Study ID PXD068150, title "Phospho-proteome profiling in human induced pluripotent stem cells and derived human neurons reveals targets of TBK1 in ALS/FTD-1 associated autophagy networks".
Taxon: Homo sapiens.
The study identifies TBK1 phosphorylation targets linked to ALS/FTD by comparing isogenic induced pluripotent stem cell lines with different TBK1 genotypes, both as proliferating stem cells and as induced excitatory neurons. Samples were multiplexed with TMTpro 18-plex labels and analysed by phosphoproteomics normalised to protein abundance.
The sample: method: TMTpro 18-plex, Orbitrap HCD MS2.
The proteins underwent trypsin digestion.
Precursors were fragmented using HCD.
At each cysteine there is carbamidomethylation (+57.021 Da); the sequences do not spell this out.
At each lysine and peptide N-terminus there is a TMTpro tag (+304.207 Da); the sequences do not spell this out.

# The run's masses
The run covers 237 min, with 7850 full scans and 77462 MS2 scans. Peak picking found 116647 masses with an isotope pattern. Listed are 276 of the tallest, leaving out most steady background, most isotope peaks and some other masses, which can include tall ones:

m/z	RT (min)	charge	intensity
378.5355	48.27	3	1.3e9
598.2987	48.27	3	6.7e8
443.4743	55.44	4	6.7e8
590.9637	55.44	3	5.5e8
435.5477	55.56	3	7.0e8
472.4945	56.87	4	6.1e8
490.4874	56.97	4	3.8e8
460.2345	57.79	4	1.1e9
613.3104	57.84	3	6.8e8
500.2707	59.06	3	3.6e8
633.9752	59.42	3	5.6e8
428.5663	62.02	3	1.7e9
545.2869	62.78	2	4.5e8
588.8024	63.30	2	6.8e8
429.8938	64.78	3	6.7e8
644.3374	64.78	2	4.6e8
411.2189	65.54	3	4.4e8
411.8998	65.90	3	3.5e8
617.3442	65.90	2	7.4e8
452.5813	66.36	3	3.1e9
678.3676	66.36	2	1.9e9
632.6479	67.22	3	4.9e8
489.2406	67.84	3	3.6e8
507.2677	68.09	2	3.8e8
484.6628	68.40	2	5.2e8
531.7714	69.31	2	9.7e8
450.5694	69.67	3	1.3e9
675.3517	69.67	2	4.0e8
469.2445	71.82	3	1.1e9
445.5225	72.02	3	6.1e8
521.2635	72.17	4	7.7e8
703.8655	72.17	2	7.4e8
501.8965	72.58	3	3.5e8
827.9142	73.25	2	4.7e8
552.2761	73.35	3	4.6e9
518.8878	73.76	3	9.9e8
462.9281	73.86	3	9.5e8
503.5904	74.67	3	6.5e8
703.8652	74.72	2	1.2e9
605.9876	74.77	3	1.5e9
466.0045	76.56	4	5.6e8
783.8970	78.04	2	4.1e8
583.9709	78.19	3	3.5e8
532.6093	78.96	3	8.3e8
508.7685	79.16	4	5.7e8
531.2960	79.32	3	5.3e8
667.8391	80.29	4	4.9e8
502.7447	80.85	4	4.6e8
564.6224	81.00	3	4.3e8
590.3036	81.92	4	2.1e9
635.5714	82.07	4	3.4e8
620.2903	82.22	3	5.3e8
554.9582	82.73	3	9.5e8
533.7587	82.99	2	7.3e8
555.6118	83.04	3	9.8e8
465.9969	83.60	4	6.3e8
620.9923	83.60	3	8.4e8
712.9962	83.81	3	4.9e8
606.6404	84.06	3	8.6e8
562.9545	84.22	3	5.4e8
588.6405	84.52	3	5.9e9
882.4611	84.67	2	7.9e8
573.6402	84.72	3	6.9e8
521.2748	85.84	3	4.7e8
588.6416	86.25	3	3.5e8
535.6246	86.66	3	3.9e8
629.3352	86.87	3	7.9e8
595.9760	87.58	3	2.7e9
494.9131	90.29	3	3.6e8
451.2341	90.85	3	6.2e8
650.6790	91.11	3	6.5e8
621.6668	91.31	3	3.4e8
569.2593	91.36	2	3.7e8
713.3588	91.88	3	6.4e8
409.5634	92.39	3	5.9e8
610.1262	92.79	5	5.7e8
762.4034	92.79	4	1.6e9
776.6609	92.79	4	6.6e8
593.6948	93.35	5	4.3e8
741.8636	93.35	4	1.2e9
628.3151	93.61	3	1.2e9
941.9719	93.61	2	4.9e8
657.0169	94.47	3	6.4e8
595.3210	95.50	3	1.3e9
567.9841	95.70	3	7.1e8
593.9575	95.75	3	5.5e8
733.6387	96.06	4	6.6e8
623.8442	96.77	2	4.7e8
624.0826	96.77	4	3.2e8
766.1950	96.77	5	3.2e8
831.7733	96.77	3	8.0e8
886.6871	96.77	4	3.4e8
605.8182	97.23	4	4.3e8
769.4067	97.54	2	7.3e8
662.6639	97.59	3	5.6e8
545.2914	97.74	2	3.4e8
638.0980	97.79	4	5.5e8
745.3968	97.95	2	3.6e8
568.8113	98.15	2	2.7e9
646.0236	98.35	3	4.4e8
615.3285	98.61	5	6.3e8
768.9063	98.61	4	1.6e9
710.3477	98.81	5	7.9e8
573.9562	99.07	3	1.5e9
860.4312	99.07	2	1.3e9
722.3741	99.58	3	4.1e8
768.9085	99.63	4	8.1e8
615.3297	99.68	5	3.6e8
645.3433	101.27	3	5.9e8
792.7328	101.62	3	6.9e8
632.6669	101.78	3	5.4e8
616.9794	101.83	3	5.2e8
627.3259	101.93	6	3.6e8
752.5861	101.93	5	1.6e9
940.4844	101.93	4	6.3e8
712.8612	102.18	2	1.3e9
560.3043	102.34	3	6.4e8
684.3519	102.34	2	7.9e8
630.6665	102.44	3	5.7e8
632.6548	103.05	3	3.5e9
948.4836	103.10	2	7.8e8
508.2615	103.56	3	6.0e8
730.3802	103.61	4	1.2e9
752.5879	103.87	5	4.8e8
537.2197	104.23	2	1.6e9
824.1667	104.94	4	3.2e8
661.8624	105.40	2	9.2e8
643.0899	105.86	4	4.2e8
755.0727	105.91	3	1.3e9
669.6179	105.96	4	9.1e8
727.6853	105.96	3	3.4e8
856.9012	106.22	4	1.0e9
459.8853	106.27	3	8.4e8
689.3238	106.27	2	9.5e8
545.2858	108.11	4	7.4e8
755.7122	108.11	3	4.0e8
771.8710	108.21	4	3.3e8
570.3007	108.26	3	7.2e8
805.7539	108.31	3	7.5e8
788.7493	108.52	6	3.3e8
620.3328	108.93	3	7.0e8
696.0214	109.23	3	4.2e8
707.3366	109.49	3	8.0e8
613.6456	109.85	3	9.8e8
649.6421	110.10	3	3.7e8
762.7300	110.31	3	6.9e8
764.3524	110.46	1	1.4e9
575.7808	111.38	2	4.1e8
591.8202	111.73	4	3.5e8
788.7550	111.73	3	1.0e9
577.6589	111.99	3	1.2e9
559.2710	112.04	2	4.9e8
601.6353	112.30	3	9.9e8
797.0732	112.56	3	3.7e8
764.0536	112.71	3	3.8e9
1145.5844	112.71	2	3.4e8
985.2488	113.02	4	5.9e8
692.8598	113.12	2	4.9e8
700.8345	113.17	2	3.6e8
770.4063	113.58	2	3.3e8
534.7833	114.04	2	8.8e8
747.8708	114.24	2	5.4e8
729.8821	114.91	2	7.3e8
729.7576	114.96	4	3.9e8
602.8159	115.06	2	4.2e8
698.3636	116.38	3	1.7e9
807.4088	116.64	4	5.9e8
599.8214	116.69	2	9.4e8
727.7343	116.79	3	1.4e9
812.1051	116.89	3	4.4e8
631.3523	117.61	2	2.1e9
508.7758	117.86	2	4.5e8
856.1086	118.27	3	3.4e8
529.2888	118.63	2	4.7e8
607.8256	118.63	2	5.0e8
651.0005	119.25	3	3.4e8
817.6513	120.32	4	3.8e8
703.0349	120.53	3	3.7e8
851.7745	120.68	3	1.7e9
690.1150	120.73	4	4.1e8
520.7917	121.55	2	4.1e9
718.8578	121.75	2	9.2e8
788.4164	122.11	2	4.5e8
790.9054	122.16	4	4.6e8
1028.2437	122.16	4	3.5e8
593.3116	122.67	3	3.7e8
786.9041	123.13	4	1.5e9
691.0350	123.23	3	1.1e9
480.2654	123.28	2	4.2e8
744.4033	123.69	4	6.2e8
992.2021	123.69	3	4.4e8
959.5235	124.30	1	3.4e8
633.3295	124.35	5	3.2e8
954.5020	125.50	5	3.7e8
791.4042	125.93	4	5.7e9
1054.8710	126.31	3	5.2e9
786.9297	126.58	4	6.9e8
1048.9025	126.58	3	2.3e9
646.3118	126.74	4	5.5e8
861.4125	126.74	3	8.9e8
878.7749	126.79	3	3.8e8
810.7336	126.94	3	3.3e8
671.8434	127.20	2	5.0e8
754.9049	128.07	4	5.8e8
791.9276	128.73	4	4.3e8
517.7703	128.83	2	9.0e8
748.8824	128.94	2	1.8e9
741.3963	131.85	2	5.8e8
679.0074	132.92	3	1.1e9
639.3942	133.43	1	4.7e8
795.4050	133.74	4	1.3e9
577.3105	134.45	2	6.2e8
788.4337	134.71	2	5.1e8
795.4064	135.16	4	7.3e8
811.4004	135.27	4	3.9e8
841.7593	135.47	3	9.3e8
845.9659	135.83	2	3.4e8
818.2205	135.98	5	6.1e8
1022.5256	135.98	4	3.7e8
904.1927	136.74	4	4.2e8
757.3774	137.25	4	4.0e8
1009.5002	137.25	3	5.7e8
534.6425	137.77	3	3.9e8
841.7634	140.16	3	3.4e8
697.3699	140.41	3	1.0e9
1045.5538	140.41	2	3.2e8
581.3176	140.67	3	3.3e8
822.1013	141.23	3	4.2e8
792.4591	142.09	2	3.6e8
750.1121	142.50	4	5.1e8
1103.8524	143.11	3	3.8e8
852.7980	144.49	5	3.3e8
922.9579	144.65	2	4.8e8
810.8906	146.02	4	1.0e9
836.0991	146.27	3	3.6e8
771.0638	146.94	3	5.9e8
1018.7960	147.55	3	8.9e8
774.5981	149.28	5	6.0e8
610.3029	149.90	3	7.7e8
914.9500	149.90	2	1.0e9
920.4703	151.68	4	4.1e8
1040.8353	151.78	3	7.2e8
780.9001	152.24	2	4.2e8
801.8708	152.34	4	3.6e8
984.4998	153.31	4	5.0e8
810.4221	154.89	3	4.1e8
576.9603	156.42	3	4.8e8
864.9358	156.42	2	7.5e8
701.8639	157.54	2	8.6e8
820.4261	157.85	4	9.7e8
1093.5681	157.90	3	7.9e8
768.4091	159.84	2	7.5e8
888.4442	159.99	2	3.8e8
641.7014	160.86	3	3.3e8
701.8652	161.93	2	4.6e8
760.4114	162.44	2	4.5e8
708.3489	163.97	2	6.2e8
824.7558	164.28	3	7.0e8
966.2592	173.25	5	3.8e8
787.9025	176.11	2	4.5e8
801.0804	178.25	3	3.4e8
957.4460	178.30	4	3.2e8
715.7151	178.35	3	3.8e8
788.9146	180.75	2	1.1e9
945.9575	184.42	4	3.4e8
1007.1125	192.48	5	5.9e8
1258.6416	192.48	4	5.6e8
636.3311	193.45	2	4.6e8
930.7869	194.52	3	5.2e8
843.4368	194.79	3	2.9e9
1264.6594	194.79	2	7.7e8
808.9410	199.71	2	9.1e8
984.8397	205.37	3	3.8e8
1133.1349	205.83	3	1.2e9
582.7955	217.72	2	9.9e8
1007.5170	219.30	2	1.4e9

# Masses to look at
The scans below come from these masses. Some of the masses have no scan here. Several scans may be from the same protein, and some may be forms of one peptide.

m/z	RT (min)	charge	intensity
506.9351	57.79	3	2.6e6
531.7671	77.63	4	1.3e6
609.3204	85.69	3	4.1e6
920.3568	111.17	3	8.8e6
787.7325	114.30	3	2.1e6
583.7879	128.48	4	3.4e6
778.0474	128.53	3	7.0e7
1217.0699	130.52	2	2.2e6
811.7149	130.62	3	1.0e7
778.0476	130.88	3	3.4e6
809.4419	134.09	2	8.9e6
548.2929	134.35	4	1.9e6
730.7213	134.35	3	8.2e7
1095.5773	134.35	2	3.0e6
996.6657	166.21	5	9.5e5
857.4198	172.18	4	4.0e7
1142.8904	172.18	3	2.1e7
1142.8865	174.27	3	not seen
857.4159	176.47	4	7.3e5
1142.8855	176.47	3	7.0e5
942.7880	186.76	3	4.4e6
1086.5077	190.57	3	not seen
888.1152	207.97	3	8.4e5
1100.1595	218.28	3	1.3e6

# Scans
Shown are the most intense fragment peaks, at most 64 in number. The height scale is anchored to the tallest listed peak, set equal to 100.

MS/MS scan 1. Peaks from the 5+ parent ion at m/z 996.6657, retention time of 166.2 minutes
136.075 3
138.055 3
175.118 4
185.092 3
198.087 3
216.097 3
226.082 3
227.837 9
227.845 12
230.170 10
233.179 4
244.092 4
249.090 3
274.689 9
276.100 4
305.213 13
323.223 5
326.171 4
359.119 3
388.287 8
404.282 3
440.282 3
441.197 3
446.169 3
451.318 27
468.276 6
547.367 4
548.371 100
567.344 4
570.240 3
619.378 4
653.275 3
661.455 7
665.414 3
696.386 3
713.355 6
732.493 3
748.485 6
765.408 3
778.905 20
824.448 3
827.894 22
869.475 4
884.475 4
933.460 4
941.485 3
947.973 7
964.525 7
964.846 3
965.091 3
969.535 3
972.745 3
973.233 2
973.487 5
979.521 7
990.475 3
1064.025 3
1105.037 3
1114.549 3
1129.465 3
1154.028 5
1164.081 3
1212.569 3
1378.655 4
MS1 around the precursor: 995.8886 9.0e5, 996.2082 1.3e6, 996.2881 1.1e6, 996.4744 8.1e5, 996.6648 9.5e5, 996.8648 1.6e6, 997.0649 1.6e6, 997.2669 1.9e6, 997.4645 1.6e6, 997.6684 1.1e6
Marked peaks:
- imm Y, 136.075
- int(QS-H2O), 198.087
- int(QS), 216.097
- int(NE-H2O), 226.082
- int(NE), 244.092
- int(TM(+15.99)), 249.090
- y2++, 274.689
- int(M(+15.99)Q), 276.100
- tag ion, 305.213
- int(PLD), 326.171
- int(NED), 359.119
- a1+, 440.282
- int(PLDD), 441.197
- y1+, 451.318
- b1+, 468.276
- y2+, 548.371
- b2+, 567.344
- int(PLDDE), 570.240
- y3+, 661.455
- b3+, 696.386
- y4+, 748.485
- b4-H3PO4+, 765.408
- b8-H3PO4++, 778.905
- b8++, 827.894
- b11-H3PO4++, 941.485
- b11++, 990.475
- b14-H2O++, 1154.028
- b15++, 1212.569
Proposed sequence: YVES(+79.97)DDEKPLDDETVNEDASNENSENDITM(+15.99)QSLPK
How sure: good

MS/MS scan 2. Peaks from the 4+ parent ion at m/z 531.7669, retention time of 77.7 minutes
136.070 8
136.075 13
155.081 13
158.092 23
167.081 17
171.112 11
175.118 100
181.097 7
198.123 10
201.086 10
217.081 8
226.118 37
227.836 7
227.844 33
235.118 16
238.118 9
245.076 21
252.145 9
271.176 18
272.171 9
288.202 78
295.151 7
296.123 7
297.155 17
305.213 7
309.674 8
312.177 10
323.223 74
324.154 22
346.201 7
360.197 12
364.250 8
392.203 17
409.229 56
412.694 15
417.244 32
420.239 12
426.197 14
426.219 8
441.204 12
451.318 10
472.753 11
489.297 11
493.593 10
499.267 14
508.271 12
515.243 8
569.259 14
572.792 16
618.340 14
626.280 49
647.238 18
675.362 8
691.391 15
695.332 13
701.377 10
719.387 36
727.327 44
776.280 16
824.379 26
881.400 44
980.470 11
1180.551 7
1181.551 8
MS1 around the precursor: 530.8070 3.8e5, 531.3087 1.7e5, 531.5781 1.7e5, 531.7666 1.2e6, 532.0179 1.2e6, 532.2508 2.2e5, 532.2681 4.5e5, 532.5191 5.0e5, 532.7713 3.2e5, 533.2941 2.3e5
Marked peaks:
- int(GP), 155.081
- y1-NH3+, 158.092
- y1+, 175.118
- int(PQ-CO), 198.123
- int(AE), 201.086
- int(SE), 217.081
- int(PQ), 226.118
- int(PH), 235.118
- y2-NH3+, 295.151
- int(PQA), 297.155
- tag ion, 305.213
- y2+, 312.177
- y3-NH3+, 392.203
- y3+, 409.229
- y7++, 412.694
- int(PQAE), 426.197
- y8++, 441.204
- b2+, 489.297
- y4+, 569.259
- b3+, 618.340
- y5+, 626.280
- a4+, 691.391
- b4-H2O+, 701.377
- b4+, 719.387
- y6+, 727.327
- y7+, 824.379
- y8+, 881.400
- y9+, 980.470
- y11+, 1180.551
- y11+ isotope, 1181.551
Proposed sequence: PSETPQAEVGPTGCPHR
How sure: firm

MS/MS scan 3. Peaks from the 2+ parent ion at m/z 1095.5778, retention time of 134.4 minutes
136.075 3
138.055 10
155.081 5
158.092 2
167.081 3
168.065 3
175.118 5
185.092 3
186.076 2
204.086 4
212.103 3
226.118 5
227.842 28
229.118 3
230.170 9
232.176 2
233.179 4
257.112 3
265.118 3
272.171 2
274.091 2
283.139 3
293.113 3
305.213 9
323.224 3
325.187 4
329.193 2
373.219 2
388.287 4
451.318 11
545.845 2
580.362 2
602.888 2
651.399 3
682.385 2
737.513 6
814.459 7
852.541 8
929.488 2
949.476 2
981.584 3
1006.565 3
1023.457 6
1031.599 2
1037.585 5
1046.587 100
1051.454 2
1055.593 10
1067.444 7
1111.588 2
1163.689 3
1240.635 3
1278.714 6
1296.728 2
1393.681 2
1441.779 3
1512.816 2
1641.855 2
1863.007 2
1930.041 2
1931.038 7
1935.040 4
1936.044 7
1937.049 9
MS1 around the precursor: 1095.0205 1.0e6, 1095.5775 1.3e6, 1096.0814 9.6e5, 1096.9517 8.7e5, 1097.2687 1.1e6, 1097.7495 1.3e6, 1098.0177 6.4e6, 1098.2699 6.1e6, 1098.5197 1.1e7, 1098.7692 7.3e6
Marked peaks:
- imm Y, 136.075
- tag ion, 305.213
- y1+, 451.318
- y2+, 580.362
- y3+, 651.399
- b1+, 737.513
- y4+, 814.459
- b2+, 852.541
- y5+, 929.488
- b3+, 981.584
- precursor-H3PO4++, 1046.587
- y7-H3PO4+, 1111.588
- b5-H3PO4+, 1163.689
- y8-H3PO4+, 1240.635
- b6-H3PO4+, 1278.714
- b7-H3PO4+, 1441.779
- b8-H3PO4+, 1512.816
- b9-H3PO4+, 1641.855
Proposed sequence: KDELS(+79.97)DYAEK
How sure: firm

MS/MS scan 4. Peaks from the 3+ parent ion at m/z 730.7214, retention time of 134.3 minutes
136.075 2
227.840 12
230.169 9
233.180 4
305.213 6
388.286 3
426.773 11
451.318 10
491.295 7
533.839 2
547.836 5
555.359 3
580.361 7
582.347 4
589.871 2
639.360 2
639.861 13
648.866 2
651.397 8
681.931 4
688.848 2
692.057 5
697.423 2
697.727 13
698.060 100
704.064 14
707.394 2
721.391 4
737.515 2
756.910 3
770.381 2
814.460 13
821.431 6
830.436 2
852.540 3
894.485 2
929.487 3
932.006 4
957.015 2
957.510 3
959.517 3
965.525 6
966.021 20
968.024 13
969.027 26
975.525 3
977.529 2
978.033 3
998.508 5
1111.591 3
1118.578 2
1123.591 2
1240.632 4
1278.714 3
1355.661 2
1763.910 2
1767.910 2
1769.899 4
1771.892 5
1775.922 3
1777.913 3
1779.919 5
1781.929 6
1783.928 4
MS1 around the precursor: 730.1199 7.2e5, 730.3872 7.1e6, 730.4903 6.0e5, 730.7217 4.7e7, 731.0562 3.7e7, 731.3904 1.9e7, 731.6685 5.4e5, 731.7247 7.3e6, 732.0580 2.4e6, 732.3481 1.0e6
The same neutral mass as scan 3, in a different charge state and at about the same time. Recurring here: that scan's b1+, b2+, y1+, y2+, y3+, y4+ and y5+.
Marked peaks:
- imm Y, 136.075
- tag ion, 305.213
- b2++, 426.773
- y1+, 451.318
- b3++, 491.295
- b4++, 547.836
- y2+, 580.361
- b5-H3PO4++, 582.347
- b6-H3PO4++, 639.861
- y3+, 651.397
- b6++, 688.848
- precursor-H3PO4+++, 698.060
- b7-H3PO4++, 721.391
- b1+, 737.515
- b8-H3PO4++, 756.910
- b7++, 770.381
- y4+, 814.460
- b9-H3PO4++, 821.431
- b2+, 852.540
- y5+, 929.487
- y6-H3PO4+, 998.508
- y7-H3PO4+, 1111.591
- y8-H3PO4+, 1240.632
- b6-H3PO4+, 1278.714
- y9-H3PO4+, 1355.661
Proposed sequence: KDELS(+79.97)DYAEK
How sure: firm

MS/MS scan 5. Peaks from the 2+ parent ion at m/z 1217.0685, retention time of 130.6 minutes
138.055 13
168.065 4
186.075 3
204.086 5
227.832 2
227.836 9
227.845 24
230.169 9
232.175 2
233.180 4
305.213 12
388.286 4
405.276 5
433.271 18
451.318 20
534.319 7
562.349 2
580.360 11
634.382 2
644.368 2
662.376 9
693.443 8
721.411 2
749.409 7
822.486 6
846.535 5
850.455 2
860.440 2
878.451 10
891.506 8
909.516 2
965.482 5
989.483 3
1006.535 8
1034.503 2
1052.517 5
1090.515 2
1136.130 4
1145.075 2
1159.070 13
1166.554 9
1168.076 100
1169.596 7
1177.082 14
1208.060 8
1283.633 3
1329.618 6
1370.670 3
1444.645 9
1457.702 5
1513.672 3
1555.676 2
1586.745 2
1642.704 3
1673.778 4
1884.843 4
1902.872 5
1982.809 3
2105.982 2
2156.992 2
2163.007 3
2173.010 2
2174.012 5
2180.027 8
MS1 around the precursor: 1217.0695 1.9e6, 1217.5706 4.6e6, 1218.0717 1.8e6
Marked peaks:
- tag ion, 305.213
- a1+, 405.276
- b1+, 433.271
- y1+, 451.318
- b2+, 534.319
- y2-H2O+, 562.349
- y2+, 580.360
- a3+, 634.382
- b3-H2O+, 644.368
- b3+, 662.376
- y3+, 693.443
- a4+, 721.411
- b4+, 749.409
- y4+, 822.486
- a5+, 850.455
- b5-H2O+, 860.440
- b5+, 878.451
- y5-H3PO4+, 891.506
- b6+, 965.482
- y5+, 989.483
- y6-H3PO4+, 1006.535
- b7-H2O+, 1034.503
- b7+, 1052.517
- b8+, 1166.554
- precursor-H3PO4++, 1168.076
- y7-H3PO4+, 1169.596
- precursor-H2O++, 1208.060
- y8-H3PO4+, 1283.633
- b9+, 1329.618
- y9-H3PO4+, 1370.670
- b10+, 1444.645
- y10-H3PO4+, 1457.702
- b11-H3PO4+, 1513.672
- y10+, 1555.676
- y11-H3PO4+, 1586.745
- b12-H3PO4+, 1642.704
- y12-H3PO4+, 1673.778
- b14-H3PO4+, 1884.843
- y14-H3PO4+, 1902.872
- b14+, 1982.809
Proposed sequence: QTQSESSNYDS(+79.97)ELEK
How sure: firm

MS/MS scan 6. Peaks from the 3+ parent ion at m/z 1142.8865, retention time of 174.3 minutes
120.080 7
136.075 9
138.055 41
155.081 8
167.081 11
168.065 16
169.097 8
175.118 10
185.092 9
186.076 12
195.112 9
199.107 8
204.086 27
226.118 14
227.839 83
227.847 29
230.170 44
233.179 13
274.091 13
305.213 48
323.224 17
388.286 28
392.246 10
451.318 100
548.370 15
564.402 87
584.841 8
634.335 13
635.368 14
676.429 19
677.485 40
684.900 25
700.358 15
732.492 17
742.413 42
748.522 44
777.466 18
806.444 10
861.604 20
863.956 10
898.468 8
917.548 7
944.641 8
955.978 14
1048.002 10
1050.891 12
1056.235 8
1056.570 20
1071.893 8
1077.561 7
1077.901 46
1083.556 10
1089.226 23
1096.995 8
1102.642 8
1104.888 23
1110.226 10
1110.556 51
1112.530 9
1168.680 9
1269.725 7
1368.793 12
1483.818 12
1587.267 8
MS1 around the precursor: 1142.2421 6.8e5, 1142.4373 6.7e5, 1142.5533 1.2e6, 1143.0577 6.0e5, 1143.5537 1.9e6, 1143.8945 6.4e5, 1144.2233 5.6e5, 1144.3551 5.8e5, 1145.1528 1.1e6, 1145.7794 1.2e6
Marked peaks:
- tag ion, 305.213
- b1+, 392.246
- y1+, 451.318
- y2+, 564.402
- b5++, 584.841
- b6++, 635.368
- y3+, 677.485
- b7++, 684.900
- b8++, 742.413
- y4+, 748.522
- b9++, 806.444
- y5+, 861.604
- y6-CH4SO+, 944.641
- precursor-H3PO4+++, 1110.226
- b5+, 1168.680
- b6+, 1269.725
- b7+, 1368.793
- b8+, 1483.818
Proposed sequence: SKQSETVDQNS(+79.97)DS(+79.97)DEM(+15.99)LAILK
How sure: firm

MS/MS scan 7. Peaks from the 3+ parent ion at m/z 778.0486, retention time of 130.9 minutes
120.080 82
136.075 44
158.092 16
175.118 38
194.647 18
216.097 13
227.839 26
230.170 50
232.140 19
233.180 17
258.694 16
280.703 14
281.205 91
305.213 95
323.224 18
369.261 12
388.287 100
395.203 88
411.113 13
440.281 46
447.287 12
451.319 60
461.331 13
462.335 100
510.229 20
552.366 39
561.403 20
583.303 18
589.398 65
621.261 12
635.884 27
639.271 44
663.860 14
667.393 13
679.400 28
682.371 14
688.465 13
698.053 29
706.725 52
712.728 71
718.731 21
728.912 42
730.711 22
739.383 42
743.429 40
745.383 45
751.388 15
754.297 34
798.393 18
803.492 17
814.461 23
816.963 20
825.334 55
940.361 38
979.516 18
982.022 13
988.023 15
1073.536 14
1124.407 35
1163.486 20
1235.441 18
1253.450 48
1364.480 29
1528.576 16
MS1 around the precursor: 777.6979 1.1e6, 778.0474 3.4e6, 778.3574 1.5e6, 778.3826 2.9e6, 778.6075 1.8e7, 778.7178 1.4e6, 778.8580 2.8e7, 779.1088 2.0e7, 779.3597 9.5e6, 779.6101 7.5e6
Marked peaks:
- imm F, 120.080
- tag ion, 305.213
- b1++, 369.261
- b3-H3PO4++, 447.287
- y1+, 451.319
- y2+, 552.366
- y3+, 667.393
- precursor-H3PO4+++, 745.383
- y4+, 814.461
- y7+, 1073.536
Proposed sequence: KSS(+79.97)TS(+79.97)GSDFDTK
How sure: tentative
Next best: KSS(+79.97)T(+79.97)SGSDFDTK, speculative; KS(+79.97)STS(+79.97)GSDFDTK, speculative; KSS(+79.97)TSGS(+79.97)DFDTK, speculative

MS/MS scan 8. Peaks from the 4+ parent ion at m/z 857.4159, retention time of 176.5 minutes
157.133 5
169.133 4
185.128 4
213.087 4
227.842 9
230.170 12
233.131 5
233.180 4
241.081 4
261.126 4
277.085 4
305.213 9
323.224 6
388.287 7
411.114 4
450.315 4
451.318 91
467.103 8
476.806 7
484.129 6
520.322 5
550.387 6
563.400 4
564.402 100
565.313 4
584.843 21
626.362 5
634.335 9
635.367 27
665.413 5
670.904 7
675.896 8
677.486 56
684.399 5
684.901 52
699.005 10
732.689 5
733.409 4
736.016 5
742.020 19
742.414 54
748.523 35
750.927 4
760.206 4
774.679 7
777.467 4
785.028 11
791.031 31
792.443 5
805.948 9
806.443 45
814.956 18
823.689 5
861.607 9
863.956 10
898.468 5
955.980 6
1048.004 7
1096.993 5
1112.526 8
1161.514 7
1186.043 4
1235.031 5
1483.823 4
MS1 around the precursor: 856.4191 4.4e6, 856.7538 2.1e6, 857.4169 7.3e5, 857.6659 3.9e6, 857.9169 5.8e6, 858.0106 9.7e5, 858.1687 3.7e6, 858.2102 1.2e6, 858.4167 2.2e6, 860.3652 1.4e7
The same neutral mass as scan 6, in a different charge state, but 2 min later. Shared peaks include scan 6's b8+, b8++, b9++, y1+, y2+, y3+, y4+ and y5+.
Marked peaks:
- int(LA-CO), 157.133
- int(LA), 185.128
- int(M(+15.99)L-CO), 233.131
- int(M(+15.99)L), 261.126
- int(EM(+15.99)), 277.085
- tag ion, 305.213
- y1+, 451.318
- b3++, 476.806
- b4++, 520.322
- y2+, 564.402
- b5++, 584.843
- b6-H2O++, 626.362
- b6++, 635.367
- b7-H2O++, 675.896
- y3+, 677.486
- b7++, 684.901
- b8-H2O++, 733.409
- b8++, 742.414
- y4+, 748.523
- b9++, 806.443
- y5+, 861.607
- b8+, 1483.823
Proposed sequence: SKQSETVDQNS(+79.97)DS(+79.97)DEM(+15.99)LAILK
How sure: firm

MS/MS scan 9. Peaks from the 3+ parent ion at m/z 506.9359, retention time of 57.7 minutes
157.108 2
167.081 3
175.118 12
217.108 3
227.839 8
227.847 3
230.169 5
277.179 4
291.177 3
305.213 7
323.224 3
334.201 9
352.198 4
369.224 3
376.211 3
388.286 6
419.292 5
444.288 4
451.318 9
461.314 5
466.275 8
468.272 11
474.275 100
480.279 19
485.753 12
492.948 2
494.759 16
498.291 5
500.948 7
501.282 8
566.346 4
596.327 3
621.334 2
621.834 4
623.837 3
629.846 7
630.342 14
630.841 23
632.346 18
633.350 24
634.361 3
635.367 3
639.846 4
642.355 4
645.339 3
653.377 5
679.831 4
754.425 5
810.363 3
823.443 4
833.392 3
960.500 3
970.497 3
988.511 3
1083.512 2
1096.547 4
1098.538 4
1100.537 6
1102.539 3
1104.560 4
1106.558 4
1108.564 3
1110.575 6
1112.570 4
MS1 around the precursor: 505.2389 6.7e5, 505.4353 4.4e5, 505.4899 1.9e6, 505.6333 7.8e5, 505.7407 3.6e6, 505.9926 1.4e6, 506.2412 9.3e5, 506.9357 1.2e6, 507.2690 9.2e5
Marked peaks:
- b2-NH3++, 291.177
- tag ion, 305.213
- b3-H3PO4++, 334.201
- y1+, 451.318
- b1+, 461.314
- precursor-H3PO4+++, 474.275
- b6-H3PO4++, 485.753
- y2+, 566.346
- y3-H2O+, 635.367
- y3+, 653.377
- y4+, 754.425
- y5-H3PO4+, 823.443
- y6-H3PO4+, 960.500
- b6-H3PO4+, 970.497
Proposed sequence: RHS(+79.97)TSDK
How sure: firm

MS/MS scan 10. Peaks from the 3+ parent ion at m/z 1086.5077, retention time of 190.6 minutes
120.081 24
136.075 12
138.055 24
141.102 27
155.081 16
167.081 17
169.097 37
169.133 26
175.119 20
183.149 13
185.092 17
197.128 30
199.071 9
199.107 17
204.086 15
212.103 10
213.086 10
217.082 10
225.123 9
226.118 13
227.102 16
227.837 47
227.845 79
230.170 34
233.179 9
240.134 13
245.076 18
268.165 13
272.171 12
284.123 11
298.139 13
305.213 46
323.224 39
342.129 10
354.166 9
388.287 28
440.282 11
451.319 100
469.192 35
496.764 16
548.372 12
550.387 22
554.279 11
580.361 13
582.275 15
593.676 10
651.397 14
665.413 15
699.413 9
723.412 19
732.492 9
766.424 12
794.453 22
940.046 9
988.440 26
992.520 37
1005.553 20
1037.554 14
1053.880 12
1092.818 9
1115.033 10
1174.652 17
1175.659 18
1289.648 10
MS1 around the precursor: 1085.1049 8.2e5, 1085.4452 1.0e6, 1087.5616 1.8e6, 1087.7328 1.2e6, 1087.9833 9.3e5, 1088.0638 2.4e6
Marked peaks: no ion series assigned
Proposed sequence: no reliable match

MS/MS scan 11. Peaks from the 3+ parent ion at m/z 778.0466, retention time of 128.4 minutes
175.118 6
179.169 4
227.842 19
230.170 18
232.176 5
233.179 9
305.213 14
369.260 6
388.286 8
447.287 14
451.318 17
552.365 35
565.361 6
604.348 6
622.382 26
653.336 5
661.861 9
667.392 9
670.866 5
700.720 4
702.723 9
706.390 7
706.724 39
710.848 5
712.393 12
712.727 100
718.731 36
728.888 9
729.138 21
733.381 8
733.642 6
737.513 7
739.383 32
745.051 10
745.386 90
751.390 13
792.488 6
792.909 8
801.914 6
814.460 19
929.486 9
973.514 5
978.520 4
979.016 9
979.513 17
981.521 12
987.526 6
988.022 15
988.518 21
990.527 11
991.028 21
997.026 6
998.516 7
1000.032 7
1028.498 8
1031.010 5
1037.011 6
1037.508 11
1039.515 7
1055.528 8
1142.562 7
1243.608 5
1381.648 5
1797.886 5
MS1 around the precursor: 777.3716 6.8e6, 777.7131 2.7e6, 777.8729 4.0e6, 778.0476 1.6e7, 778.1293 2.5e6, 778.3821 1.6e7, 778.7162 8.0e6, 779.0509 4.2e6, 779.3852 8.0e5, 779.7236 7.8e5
Marked peaks:
- tag ion, 305.213
- b1++, 369.260
- b3-H3PO4++, 447.287
- y1+, 451.318
- y2+, 552.365
- b7-H3PO4++, 653.336
- y3+, 667.392
- b8-H3PO4++, 710.848
- b1+, 737.513
- precursor-H3PO4+++, 745.386
- y4+, 814.460
- y5+, 929.486
- y6-H3PO4+, 998.516
- y7-H3PO4+, 1055.528
- y8-H3PO4+, 1142.562
- y9-H3PO4+, 1243.608
Proposed sequence: KSS(+79.97)TSGS(+79.97)DFDTK
How sure: fair
Next best: KS(+79.97)STSGS(+79.97)DFDTK, speculative; KSS(+79.97)TS(+79.97)GSDFDTK, speculative

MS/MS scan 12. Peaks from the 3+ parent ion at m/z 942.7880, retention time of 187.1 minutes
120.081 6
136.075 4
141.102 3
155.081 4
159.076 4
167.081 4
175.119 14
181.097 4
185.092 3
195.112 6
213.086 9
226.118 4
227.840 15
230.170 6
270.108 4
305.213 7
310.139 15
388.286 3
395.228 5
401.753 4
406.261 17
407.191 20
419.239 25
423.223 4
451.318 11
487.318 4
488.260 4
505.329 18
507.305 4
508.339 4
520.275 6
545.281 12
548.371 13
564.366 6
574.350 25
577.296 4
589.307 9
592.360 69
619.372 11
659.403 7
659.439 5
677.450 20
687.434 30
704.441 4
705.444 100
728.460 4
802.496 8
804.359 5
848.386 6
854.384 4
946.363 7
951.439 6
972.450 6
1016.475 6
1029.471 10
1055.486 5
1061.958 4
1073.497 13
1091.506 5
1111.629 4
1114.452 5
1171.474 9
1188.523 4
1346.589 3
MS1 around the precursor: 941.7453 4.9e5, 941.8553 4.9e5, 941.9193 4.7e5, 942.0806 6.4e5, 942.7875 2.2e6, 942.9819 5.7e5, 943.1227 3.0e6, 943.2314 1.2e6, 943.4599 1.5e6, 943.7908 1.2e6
Marked peaks:
- imm F, 120.081
- int(GP), 155.081
- int(GT), 159.076
- y1+, 175.119
- int(PD-CO), 185.092
- int(PP), 195.112
- int(PD), 213.086
- int(GPA), 226.118
- int(DGP), 270.108
- tag ion, 305.213
- int(PPD), 310.139
- int(SLPP), 395.228
- b1+, 406.261
- int(PPPD), 407.191
- y3+, 419.239
- int(PPDL), 423.223
- b2-H2O+, 487.318
- y4-H3PO4+, 488.260
- b2+, 505.329
- int(PPPDL), 520.275
- a3+, 564.366
- b3-H2O+, 574.350
- int(PPPDLG), 577.296
- y5-H3PO4+, 589.307
- b3+, 592.360
- a4+, 677.450
- b4-H2O+, 687.434
- b4+, 705.444
- b5+, 802.496
- y8-H3PO4+, 848.386
- y8+, 946.363
- y10-H3PO4+, 1016.475
- y11-H3PO4+, 1073.497
- b8+, 1111.629
- y10+, 1114.452
- y11+, 1171.474
- y12-H3PO4+, 1188.523
- y14-H3PO4+, 1346.589
Proposed sequence: TVSLPPPDLGTGTDGPAGSDTS(+79.97)PFR
How sure: firm

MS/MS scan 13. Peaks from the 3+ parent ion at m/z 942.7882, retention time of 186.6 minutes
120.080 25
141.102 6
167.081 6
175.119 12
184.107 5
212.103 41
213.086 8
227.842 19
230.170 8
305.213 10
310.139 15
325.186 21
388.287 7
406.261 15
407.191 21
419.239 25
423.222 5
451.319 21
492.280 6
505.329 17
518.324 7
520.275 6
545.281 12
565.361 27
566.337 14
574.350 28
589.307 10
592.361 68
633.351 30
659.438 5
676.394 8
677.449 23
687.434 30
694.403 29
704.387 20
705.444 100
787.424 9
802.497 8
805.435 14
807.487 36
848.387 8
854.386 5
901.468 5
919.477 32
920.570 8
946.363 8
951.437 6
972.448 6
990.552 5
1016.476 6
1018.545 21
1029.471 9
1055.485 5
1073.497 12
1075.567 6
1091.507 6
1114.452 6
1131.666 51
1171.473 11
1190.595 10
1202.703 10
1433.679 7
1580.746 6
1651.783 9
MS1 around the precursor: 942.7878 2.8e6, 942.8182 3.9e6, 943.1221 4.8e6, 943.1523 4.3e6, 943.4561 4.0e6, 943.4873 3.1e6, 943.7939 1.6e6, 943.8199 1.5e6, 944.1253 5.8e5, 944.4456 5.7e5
The same precursor as scan 12. Shared peaks include scan 12's b3+, b4+, b5+, y1+, y3+, y8+, y10+ and y11+.
Marked peaks:
- imm F, 120.080
- y1+, 175.119
- tag ion, 305.213
- int(PPD), 310.139
- b1+, 406.261
- int(PPPD), 407.191
- y3+, 419.239
- int(PPDL), 423.222
- b2+, 505.329
- int(PPPDL), 520.275
- b3-H2O+, 574.350
- y5-H3PO4+, 589.307
- b3+, 592.361
- a4+, 677.449
- b4-H2O+, 687.434
- b4+, 705.444
- b5+, 802.497
- y8-H3PO4+, 848.387
- y8+, 946.363
- y10-H3PO4+, 1016.476
- y11-H3PO4+, 1073.497
- y10+, 1114.452
- y11+, 1171.473
Proposed sequence: TVSLPPPDLGTGTDGPAGSDTS(+79.97)PFR
How sure: fair
Next best: TVSLPPPDLGTGTDGPAGSDT(+79.97)SPFR, speculative

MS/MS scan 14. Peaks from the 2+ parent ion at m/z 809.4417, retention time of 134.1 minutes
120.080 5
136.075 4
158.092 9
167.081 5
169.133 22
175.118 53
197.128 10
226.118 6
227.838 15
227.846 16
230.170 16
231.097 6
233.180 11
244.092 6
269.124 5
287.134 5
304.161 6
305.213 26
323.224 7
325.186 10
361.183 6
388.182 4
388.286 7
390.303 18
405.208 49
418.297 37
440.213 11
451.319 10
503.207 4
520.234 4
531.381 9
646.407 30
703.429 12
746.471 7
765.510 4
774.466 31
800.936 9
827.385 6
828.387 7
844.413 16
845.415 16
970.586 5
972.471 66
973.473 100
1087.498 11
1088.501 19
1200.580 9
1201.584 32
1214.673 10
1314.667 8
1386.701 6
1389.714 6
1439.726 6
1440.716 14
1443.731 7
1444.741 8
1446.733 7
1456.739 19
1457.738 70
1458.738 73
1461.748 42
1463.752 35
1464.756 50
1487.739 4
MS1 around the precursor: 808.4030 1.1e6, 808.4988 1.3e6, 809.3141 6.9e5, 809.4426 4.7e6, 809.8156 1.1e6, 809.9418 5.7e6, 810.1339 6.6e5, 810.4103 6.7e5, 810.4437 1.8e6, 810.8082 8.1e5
Marked peaks:
- y1-NH3+, 158.092
- y1+, 175.118
- int(GAP), 226.118
- int(DGA), 244.092
- y2-NH3+, 287.134
- y2+, 304.161
- tag ion, 305.213
- int(PVQ), 325.186
- y3-NH3+, 388.182
- a1+, 390.303
- y3+, 405.208
- b1+, 418.297
- int(PVQD), 440.213
- y4-NH3+, 503.207
- y4+, 520.234
- b2+, 531.381
- b3+, 646.407
- b4+, 703.429
- a5+, 746.471
- b5+, 774.466
- y7-NH3+, 827.385
- y7+, 844.413
- y7+ isotope, 845.415
- b7+, 970.586
- y9+, 972.471
- y10+, 1087.498
- y11+, 1200.580
Proposed sequence: LLDGAPVQDTER
How sure: firm

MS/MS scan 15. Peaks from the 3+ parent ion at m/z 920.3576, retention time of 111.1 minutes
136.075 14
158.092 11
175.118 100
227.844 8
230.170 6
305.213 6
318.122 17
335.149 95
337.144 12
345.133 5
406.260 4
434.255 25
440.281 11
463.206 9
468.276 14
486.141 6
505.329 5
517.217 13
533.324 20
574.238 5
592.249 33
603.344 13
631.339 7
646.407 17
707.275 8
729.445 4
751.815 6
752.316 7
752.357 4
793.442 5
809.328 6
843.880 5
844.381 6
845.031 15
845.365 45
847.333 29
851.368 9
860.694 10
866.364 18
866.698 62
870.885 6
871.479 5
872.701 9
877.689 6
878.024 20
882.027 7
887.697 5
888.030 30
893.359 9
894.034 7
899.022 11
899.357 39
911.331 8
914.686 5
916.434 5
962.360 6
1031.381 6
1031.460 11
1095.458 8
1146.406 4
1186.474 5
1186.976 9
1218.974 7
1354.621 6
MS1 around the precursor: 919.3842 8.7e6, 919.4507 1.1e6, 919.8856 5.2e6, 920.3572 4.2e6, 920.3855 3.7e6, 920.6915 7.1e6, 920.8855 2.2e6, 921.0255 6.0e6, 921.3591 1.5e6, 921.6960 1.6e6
Marked peaks:
- imm Y, 136.075
- y1-NH3+, 158.092
- y1+, 175.118
- tag ion, 305.213
- y2-NH3+, 318.122
- y2+, 335.149
- y5-H2O++, 345.133
- a1+, 440.281
- y3+, 463.206
- b1+, 468.276
- y4-H2O+, 574.238
- y4+, 592.249
- a2+, 603.344
- b2+, 631.339
- y5+, 707.275
- y7-CH4SO+, 847.333
- precursor-H3PO4+++, 887.697
- precursor-CH4SO+++, 899.022
- y7+, 911.331
- precursor-NH3+++, 914.686
- b5-CH4SO+, 916.434
- y8-CH4SO+, 962.360
- b6-CH4SO+, 1031.460
- b6+, 1095.458
Proposed sequence: YYM(+15.99)SDDISRDS(+79.97)DGM(+15.99)DEQCR
How sure: tentative
Next best: YYM(+15.99)SDDIS(+79.97)RDSDGM(+15.99)DEQCR, speculative; YYM(+15.99)S(+79.97)DDISRDSDGM(+15.99)DEQCR, speculative

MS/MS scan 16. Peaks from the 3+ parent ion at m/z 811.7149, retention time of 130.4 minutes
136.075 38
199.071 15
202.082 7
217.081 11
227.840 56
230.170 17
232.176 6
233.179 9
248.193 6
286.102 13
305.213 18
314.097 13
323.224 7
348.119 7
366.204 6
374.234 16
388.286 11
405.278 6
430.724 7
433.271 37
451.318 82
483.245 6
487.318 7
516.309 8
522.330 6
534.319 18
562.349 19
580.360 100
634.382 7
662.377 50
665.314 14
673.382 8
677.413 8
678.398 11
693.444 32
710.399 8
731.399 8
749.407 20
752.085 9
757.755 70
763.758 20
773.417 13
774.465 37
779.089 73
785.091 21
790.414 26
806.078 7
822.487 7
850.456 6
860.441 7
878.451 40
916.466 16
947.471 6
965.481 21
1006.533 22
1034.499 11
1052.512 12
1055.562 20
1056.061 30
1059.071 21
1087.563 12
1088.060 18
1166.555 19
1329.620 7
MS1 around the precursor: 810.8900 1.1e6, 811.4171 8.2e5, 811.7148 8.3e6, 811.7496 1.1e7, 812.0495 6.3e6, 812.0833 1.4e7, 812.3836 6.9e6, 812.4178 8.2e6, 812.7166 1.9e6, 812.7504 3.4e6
The same neutral mass as scan 5, in a different charge state and at about the same time. The peaks in common include scan 5's b6+, b7+, b8+, b9+, y1+, y2+, y3+ and y4+.
Marked peaks:
- imm Y, 136.075
- int(SE-H2O), 199.071
- int(SN), 202.082
- int(SE), 217.081
- tag ion, 305.213
- a1+, 405.278
- b1+, 433.271
- y1+, 451.318
- b2-H2O+, 516.309
- b2+, 534.319
- y2-H2O+, 562.349
- y2+, 580.360
- a3+, 634.382
- b3+, 662.377
- y3+, 693.444
- b4-H2O+, 731.399
- b4+, 749.407
- y4+, 822.487
- a5+, 850.456
- b5-H2O+, 860.441
- b5+, 878.451
- b6-H2O+, 947.471
- b6+, 965.481
- y6-H3PO4+, 1006.533
- b7-H2O+, 1034.499
- b7+, 1052.512
- b8+, 1166.555
- b9+, 1329.620
Proposed sequence: QTQSESSNYDS(+79.97)ELEK
How sure: firm

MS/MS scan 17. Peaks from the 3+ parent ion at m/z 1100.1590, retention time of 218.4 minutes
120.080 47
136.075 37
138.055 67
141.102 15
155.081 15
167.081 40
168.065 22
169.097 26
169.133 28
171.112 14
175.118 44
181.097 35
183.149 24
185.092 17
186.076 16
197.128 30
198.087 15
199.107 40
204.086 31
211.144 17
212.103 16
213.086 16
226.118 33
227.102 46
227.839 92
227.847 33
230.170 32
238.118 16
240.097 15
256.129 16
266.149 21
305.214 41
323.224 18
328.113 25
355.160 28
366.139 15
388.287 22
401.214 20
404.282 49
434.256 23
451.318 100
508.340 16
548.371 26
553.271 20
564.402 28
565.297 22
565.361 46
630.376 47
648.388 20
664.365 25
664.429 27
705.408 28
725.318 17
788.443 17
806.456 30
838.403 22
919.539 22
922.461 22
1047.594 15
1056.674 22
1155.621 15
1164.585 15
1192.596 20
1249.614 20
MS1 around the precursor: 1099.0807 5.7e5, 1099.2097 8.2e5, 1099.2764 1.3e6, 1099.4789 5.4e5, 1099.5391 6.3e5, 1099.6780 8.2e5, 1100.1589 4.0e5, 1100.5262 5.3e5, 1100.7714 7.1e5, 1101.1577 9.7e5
Marked peaks:
- imm Y, 136.075
- tag ion, 305.214
- b1+, 434.256
- y1+, 451.318
- y2+, 508.340
- y3+, 565.361
- y4+, 664.429
- b5+, 922.461
- b7+, 1164.585
Proposed sequence: ECTNILEGDES(+79.97)DSLT(+79.97)DYDIVGGK
How sure: speculative
Next best: ECTNILEGDESDS(+79.97)LT(+79.97)DYDIVGGK, speculative; ECTNILEGDESDSLT(+79.97)DY(+79.97)DIVGGK, speculative; ECTNILEGDESDS(+79.97)LTDY(+79.97)DIVGGK, speculative

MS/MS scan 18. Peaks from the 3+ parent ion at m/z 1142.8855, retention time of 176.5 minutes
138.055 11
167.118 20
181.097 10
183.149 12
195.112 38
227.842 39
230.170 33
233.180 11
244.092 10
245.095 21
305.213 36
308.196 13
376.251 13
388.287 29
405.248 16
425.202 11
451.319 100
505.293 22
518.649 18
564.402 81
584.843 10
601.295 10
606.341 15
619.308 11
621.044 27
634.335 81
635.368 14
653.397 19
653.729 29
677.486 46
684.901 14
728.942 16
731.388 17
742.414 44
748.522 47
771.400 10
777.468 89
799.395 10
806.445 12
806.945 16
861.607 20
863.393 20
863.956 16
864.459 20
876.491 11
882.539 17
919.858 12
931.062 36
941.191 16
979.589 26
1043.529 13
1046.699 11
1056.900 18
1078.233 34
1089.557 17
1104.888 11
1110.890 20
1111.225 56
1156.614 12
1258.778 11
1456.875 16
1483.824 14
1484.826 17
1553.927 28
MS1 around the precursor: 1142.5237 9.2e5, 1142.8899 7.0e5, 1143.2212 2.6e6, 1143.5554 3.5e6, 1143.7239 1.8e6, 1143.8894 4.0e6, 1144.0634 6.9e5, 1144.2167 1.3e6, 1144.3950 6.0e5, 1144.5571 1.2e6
Same neutral mass as scan 8, in a different charge state and at about the same time. Shared peaks include that scan's b8+, b8++, b9++, y1+, y2+, y3+, y4+ and y5+.
Marked peaks:
- tag ion, 305.213
- y1+, 451.319
- y2+, 564.402
- b5++, 584.843
- b6++, 635.368
- y3+, 677.486
- b7++, 684.901
- b8++, 742.414
- y4+, 748.522
- b9++, 806.445
- b9++ isotope, 806.945
- y5+, 861.607
- b8+, 1483.824
- b8+ isotope, 1484.826
Proposed sequence: SKQSETVDQNS(+79.97)DS(+79.97)DEM(+15.99)LAILK
How sure: firm

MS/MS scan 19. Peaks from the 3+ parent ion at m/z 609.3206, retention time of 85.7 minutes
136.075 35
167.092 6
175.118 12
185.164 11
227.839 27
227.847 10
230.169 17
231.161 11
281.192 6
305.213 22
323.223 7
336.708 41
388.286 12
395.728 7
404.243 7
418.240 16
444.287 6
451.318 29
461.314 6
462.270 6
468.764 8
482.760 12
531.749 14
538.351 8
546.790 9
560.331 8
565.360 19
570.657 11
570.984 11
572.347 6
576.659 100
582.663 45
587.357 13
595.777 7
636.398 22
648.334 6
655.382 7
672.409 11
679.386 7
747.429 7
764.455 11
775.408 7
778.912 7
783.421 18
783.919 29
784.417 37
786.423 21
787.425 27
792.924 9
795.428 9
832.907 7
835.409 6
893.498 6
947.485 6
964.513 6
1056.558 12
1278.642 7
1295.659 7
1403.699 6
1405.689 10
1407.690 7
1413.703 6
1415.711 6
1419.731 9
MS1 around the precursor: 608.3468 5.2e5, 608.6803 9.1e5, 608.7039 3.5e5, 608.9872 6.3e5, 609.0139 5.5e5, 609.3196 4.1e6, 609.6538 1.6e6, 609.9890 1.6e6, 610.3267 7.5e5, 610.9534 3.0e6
Marked peaks:
- imm Y, 136.075
- b1++, 231.161
- tag ion, 305.213
- b3-H3PO4++, 336.708
- b4-H3PO4++, 418.240
- y1+, 451.318
- b1+, 461.314
- b5-H3PO4++, 482.760
- b5++, 531.749
- b6-H3PO4++, 546.790
- y2+, 565.360
- b2-NH3+, 572.347
- precursor-H3PO4+++, 576.659
- b6++, 595.777
- y3+, 636.398
- b3-H3PO4+, 672.409
- y4-NH3+, 747.429
- y4+, 764.455
- y5+, 893.498
- b5-H3PO4+, 964.513
- y6+, 1056.558
Proposed sequence: RQT(+79.97)YEQANK
How sure: firm

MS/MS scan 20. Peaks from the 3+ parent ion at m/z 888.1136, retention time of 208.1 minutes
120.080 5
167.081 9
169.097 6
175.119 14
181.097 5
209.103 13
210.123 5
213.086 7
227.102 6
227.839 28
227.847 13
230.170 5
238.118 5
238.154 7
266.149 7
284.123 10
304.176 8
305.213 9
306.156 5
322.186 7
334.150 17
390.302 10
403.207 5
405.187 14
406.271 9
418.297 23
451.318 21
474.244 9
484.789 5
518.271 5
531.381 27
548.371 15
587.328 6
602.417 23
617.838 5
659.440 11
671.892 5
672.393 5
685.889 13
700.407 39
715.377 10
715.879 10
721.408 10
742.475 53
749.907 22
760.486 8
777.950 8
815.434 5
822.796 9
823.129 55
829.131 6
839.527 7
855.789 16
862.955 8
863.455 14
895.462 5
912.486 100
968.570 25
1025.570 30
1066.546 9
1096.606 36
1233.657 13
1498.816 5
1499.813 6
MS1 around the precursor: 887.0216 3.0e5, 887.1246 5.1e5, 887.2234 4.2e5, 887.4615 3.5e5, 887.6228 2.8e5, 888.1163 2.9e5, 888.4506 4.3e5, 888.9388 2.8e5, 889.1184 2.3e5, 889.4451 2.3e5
Marked peaks:
- y1+, 175.119
- int(HA), 209.103
- int(PD), 213.086
- int(PE), 227.102
- int(PDA), 284.123
- tag ion, 305.213
- int(HAL), 322.186
- a1+, 390.302
- b1+, 418.297
- b2+, 531.381
- b3+, 602.417
- b4+, 659.440
- y6+, 700.407
- b5-H3PO4+, 742.475
- y14-H3PO4++, 749.907
- y7+, 815.434
- b6-H3PO4+, 839.527
- y16-H3PO4++, 862.955
- y16-H3PO4++ isotope, 863.455
- y8-NH3+, 895.462
- y8+, 912.486
- b7-H3PO4+, 968.570
- y9+, 1025.570
- b7+, 1066.546
- y10+, 1096.606
- y11+, 1233.657
- y14-H3PO4+, 1498.816
- y14-H3PO4+ isotope, 1499.813
Proposed sequence: LLAGT(+79.97)PEPS(+79.97)VHALPDALNNLR
How sure: firm

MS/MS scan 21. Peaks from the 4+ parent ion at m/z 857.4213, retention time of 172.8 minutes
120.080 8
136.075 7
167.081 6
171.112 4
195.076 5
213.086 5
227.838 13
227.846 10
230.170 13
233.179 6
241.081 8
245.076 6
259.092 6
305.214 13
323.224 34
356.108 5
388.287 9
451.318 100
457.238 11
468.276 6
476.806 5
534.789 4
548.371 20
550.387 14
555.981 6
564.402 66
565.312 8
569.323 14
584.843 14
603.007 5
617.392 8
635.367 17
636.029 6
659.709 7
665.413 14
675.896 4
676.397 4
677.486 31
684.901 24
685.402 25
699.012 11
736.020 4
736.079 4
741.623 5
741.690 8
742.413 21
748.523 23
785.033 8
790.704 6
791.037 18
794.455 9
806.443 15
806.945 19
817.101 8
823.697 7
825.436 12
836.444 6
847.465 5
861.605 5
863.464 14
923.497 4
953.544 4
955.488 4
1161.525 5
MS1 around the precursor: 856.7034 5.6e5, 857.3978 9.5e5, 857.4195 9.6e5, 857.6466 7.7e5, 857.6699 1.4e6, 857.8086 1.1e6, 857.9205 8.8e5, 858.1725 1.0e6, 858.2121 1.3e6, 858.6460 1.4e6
Same neutral mass as scan 6, in a different charge state. The peaks in common include that scan's b7++, b8++, b9++, y1+, y2+, y3+, y4+ and y5+.
Marked peaks:
- int(DE), 245.076
- tag ion, 305.214
- y1+, 451.318
- b3++, 476.806
- y2+, 564.402
- b5++, 584.843
- b6++, 635.367
- b7-H2O++, 675.896
- b7-H2O++ isotope, 676.397
- y3+, 677.486
- b7++, 684.901
- b7++ isotope, 685.402
- b8++, 742.413
- y4+, 748.523
- b9++, 806.443
- b9++ isotope, 806.945
- y5+, 861.605
- b10++, 863.464
- b12-H3PO4++, 955.488
Proposed sequence: SKQSETVDQNS(+79.97)DS(+79.97)DEM(+15.99)LAILK
How sure: firm

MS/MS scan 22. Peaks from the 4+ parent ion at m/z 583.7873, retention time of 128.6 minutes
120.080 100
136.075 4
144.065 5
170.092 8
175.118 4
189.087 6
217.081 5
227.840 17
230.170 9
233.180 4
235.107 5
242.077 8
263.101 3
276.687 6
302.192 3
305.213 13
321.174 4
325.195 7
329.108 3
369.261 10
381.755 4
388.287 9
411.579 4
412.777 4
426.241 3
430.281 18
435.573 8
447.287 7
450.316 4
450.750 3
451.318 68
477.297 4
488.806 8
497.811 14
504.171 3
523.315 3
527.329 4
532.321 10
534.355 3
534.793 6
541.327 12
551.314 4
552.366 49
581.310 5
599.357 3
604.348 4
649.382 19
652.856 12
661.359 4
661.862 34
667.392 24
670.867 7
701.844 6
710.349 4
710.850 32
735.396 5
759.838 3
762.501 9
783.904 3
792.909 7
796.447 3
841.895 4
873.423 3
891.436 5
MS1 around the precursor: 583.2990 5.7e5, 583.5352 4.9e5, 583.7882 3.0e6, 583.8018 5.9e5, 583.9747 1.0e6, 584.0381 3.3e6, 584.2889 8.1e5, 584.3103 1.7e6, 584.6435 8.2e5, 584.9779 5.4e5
Marked peaks:
- imm F, 120.080
- int(TS), 189.087
- int(DT), 217.081
- int(DF-CO), 235.107
- int(DF), 263.101
- y2++, 276.687
- tag ion, 305.213
- y3-H2O++, 325.195
- b1++, 369.261
- b2++, 412.777
- b3-H3PO4++, 447.287
- y1+, 451.318
- b4-H3PO4++, 497.811
- y2-H2O+, 534.355
- b5-H3PO4++, 541.327
- y2+, 552.366
- b5-H2O++, 581.310
- y3-H2O+, 649.382
- y3+, 667.392
- b8-H3PO4++, 710.850
- b8++, 759.838
- y4-H2O+, 796.447
- b10-H3PO4++, 841.895
Proposed sequence: KSS(+79.97)TSGS(+79.97)DFDTK
How sure: tentative
Next best: KSS(+79.97)TS(+79.97)GSDFDTK, speculative; KS(+79.97)STSGS(+79.97)DFDTK, speculative

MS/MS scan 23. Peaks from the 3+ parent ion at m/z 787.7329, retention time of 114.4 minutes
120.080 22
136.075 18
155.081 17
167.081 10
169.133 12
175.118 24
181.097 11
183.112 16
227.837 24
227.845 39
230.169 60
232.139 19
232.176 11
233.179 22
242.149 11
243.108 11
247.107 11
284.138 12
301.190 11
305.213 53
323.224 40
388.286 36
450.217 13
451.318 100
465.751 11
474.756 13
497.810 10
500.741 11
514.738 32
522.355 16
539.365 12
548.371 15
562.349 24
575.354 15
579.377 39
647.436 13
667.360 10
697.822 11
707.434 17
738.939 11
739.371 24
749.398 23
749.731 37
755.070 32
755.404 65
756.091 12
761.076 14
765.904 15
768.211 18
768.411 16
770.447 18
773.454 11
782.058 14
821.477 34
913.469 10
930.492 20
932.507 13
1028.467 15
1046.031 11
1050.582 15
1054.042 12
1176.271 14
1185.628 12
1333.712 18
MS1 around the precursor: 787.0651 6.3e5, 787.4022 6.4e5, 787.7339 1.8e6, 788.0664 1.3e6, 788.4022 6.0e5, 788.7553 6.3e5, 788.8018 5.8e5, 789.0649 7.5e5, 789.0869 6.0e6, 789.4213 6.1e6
Marked peaks:
- b3-H3PO4++, 301.190
- tag ion, 305.213
- b5++, 450.217
- y1+, 451.318
- b6-H3PO4++, 465.751
- b6++, 514.738
- y2-NH3+, 562.349
- y2+, 579.377
- y8++, 667.360
- b9-H2O++, 697.822
- y3+, 707.434
- precursor-H3PO4+++, 755.070
- precursor-H3PO4+++ isotope, 755.404
- precursor-NH3+++, 782.058
- y4+, 821.477
- b6-H3PO4+, 930.492
- y5-NH3+, 932.507
- b6+, 1028.467
- y6+, 1050.582
- y8+, 1333.712
Proposed sequence: ARS(+79.97)AEEPWTQNQQK
How sure: firm

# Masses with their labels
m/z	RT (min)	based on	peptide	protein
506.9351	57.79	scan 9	RHS(+79.97)TSDK	PTK7
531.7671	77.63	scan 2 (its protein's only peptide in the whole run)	PSETPQAEVGPTGCPHR	CBS (rests on one peptide)
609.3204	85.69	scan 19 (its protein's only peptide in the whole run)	RQT(+79.97)YEQANK	DLG3 (rests on one peptide)
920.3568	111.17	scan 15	YYM(+15.99)SDDISRDS(+79.97)DGM(+15.99)DEQCR (site uncertain)	ATRX
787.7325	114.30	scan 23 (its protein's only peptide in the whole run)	ARS(+79.97)AEEPWTQNQQK	DNAJC1 (rests on one peptide)
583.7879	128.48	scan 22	KSS(+79.97)TSGS(+79.97)DFDTK (site uncertain)	ATRX
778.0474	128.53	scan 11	KSS(+79.97)TSGS(+79.97)DFDTK (site uncertain)	ATRX
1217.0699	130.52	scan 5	QTQSESSNYDS(+79.97)ELEK	ATRX
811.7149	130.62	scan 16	QTQSESSNYDS(+79.97)ELEK	ATRX
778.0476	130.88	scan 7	KSS(+79.97)TS(+79.97)GSDFDTK (only a guess)	ATRX, if the peptide is right
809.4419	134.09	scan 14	LLDGAPVQDTER	PTK7
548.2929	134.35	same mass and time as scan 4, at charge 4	KDELS(+79.97)DYAEK	ATRX
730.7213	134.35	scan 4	KDELS(+79.97)DYAEK	ATRX
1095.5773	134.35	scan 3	KDELS(+79.97)DYAEK	ATRX
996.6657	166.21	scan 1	YVES(+79.97)DDEKPLDDETVNEDASNENSENDITM(+15.99)QSLPK	ATRX
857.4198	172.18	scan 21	SKQSETVDQNS(+79.97)DS(+79.97)DEM(+15.99)LAILK	ATRX
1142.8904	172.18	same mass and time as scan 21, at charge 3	SKQSETVDQNS(+79.97)DS(+79.97)DEM(+15.99)LAILK	ATRX
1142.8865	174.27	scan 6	SKQSETVDQNS(+79.97)DS(+79.97)DEM(+15.99)LAILK	ATRX
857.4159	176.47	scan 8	SKQSETVDQNS(+79.97)DS(+79.97)DEM(+15.99)LAILK	ATRX
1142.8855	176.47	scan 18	SKQSETVDQNS(+79.97)DS(+79.97)DEM(+15.99)LAILK	ATRX
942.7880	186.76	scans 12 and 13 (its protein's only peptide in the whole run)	TVSLPPPDLGTGTDGPAGSDTS(+79.97)PFR	TRMT61A (rests on one peptide)
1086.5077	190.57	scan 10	no label	-
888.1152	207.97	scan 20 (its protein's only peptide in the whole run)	LLAGT(+79.97)PEPS(+79.97)VHALPDALNNLR	DLL3 (rests on one peptide)
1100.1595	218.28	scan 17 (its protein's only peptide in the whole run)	ECTNILEGDES(+79.97)DSLT(+79.97)DYDIVGGK (only a guess)	DST, if the peptide is right (rests on one peptide)

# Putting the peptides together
- Scans 1, 3, 4, 5, 6, 8, 11, 15, 16, 18, 21 and 22: 6 peptides of Transcriptional regulator ATRX (ATRX, P46100). These scans cover residues 89-123, 203-221, 719-739, 782-793, 809-823 and 1057-1066 of its 2492 residues. Scan 7 may belong here too.
- Scans 9 and 14: 2 peptides of Inactive tyrosine-protein kinase 7 (PTK7, Q13308). These scans cover residues 66-77 and 782-788 of its 1070 residues.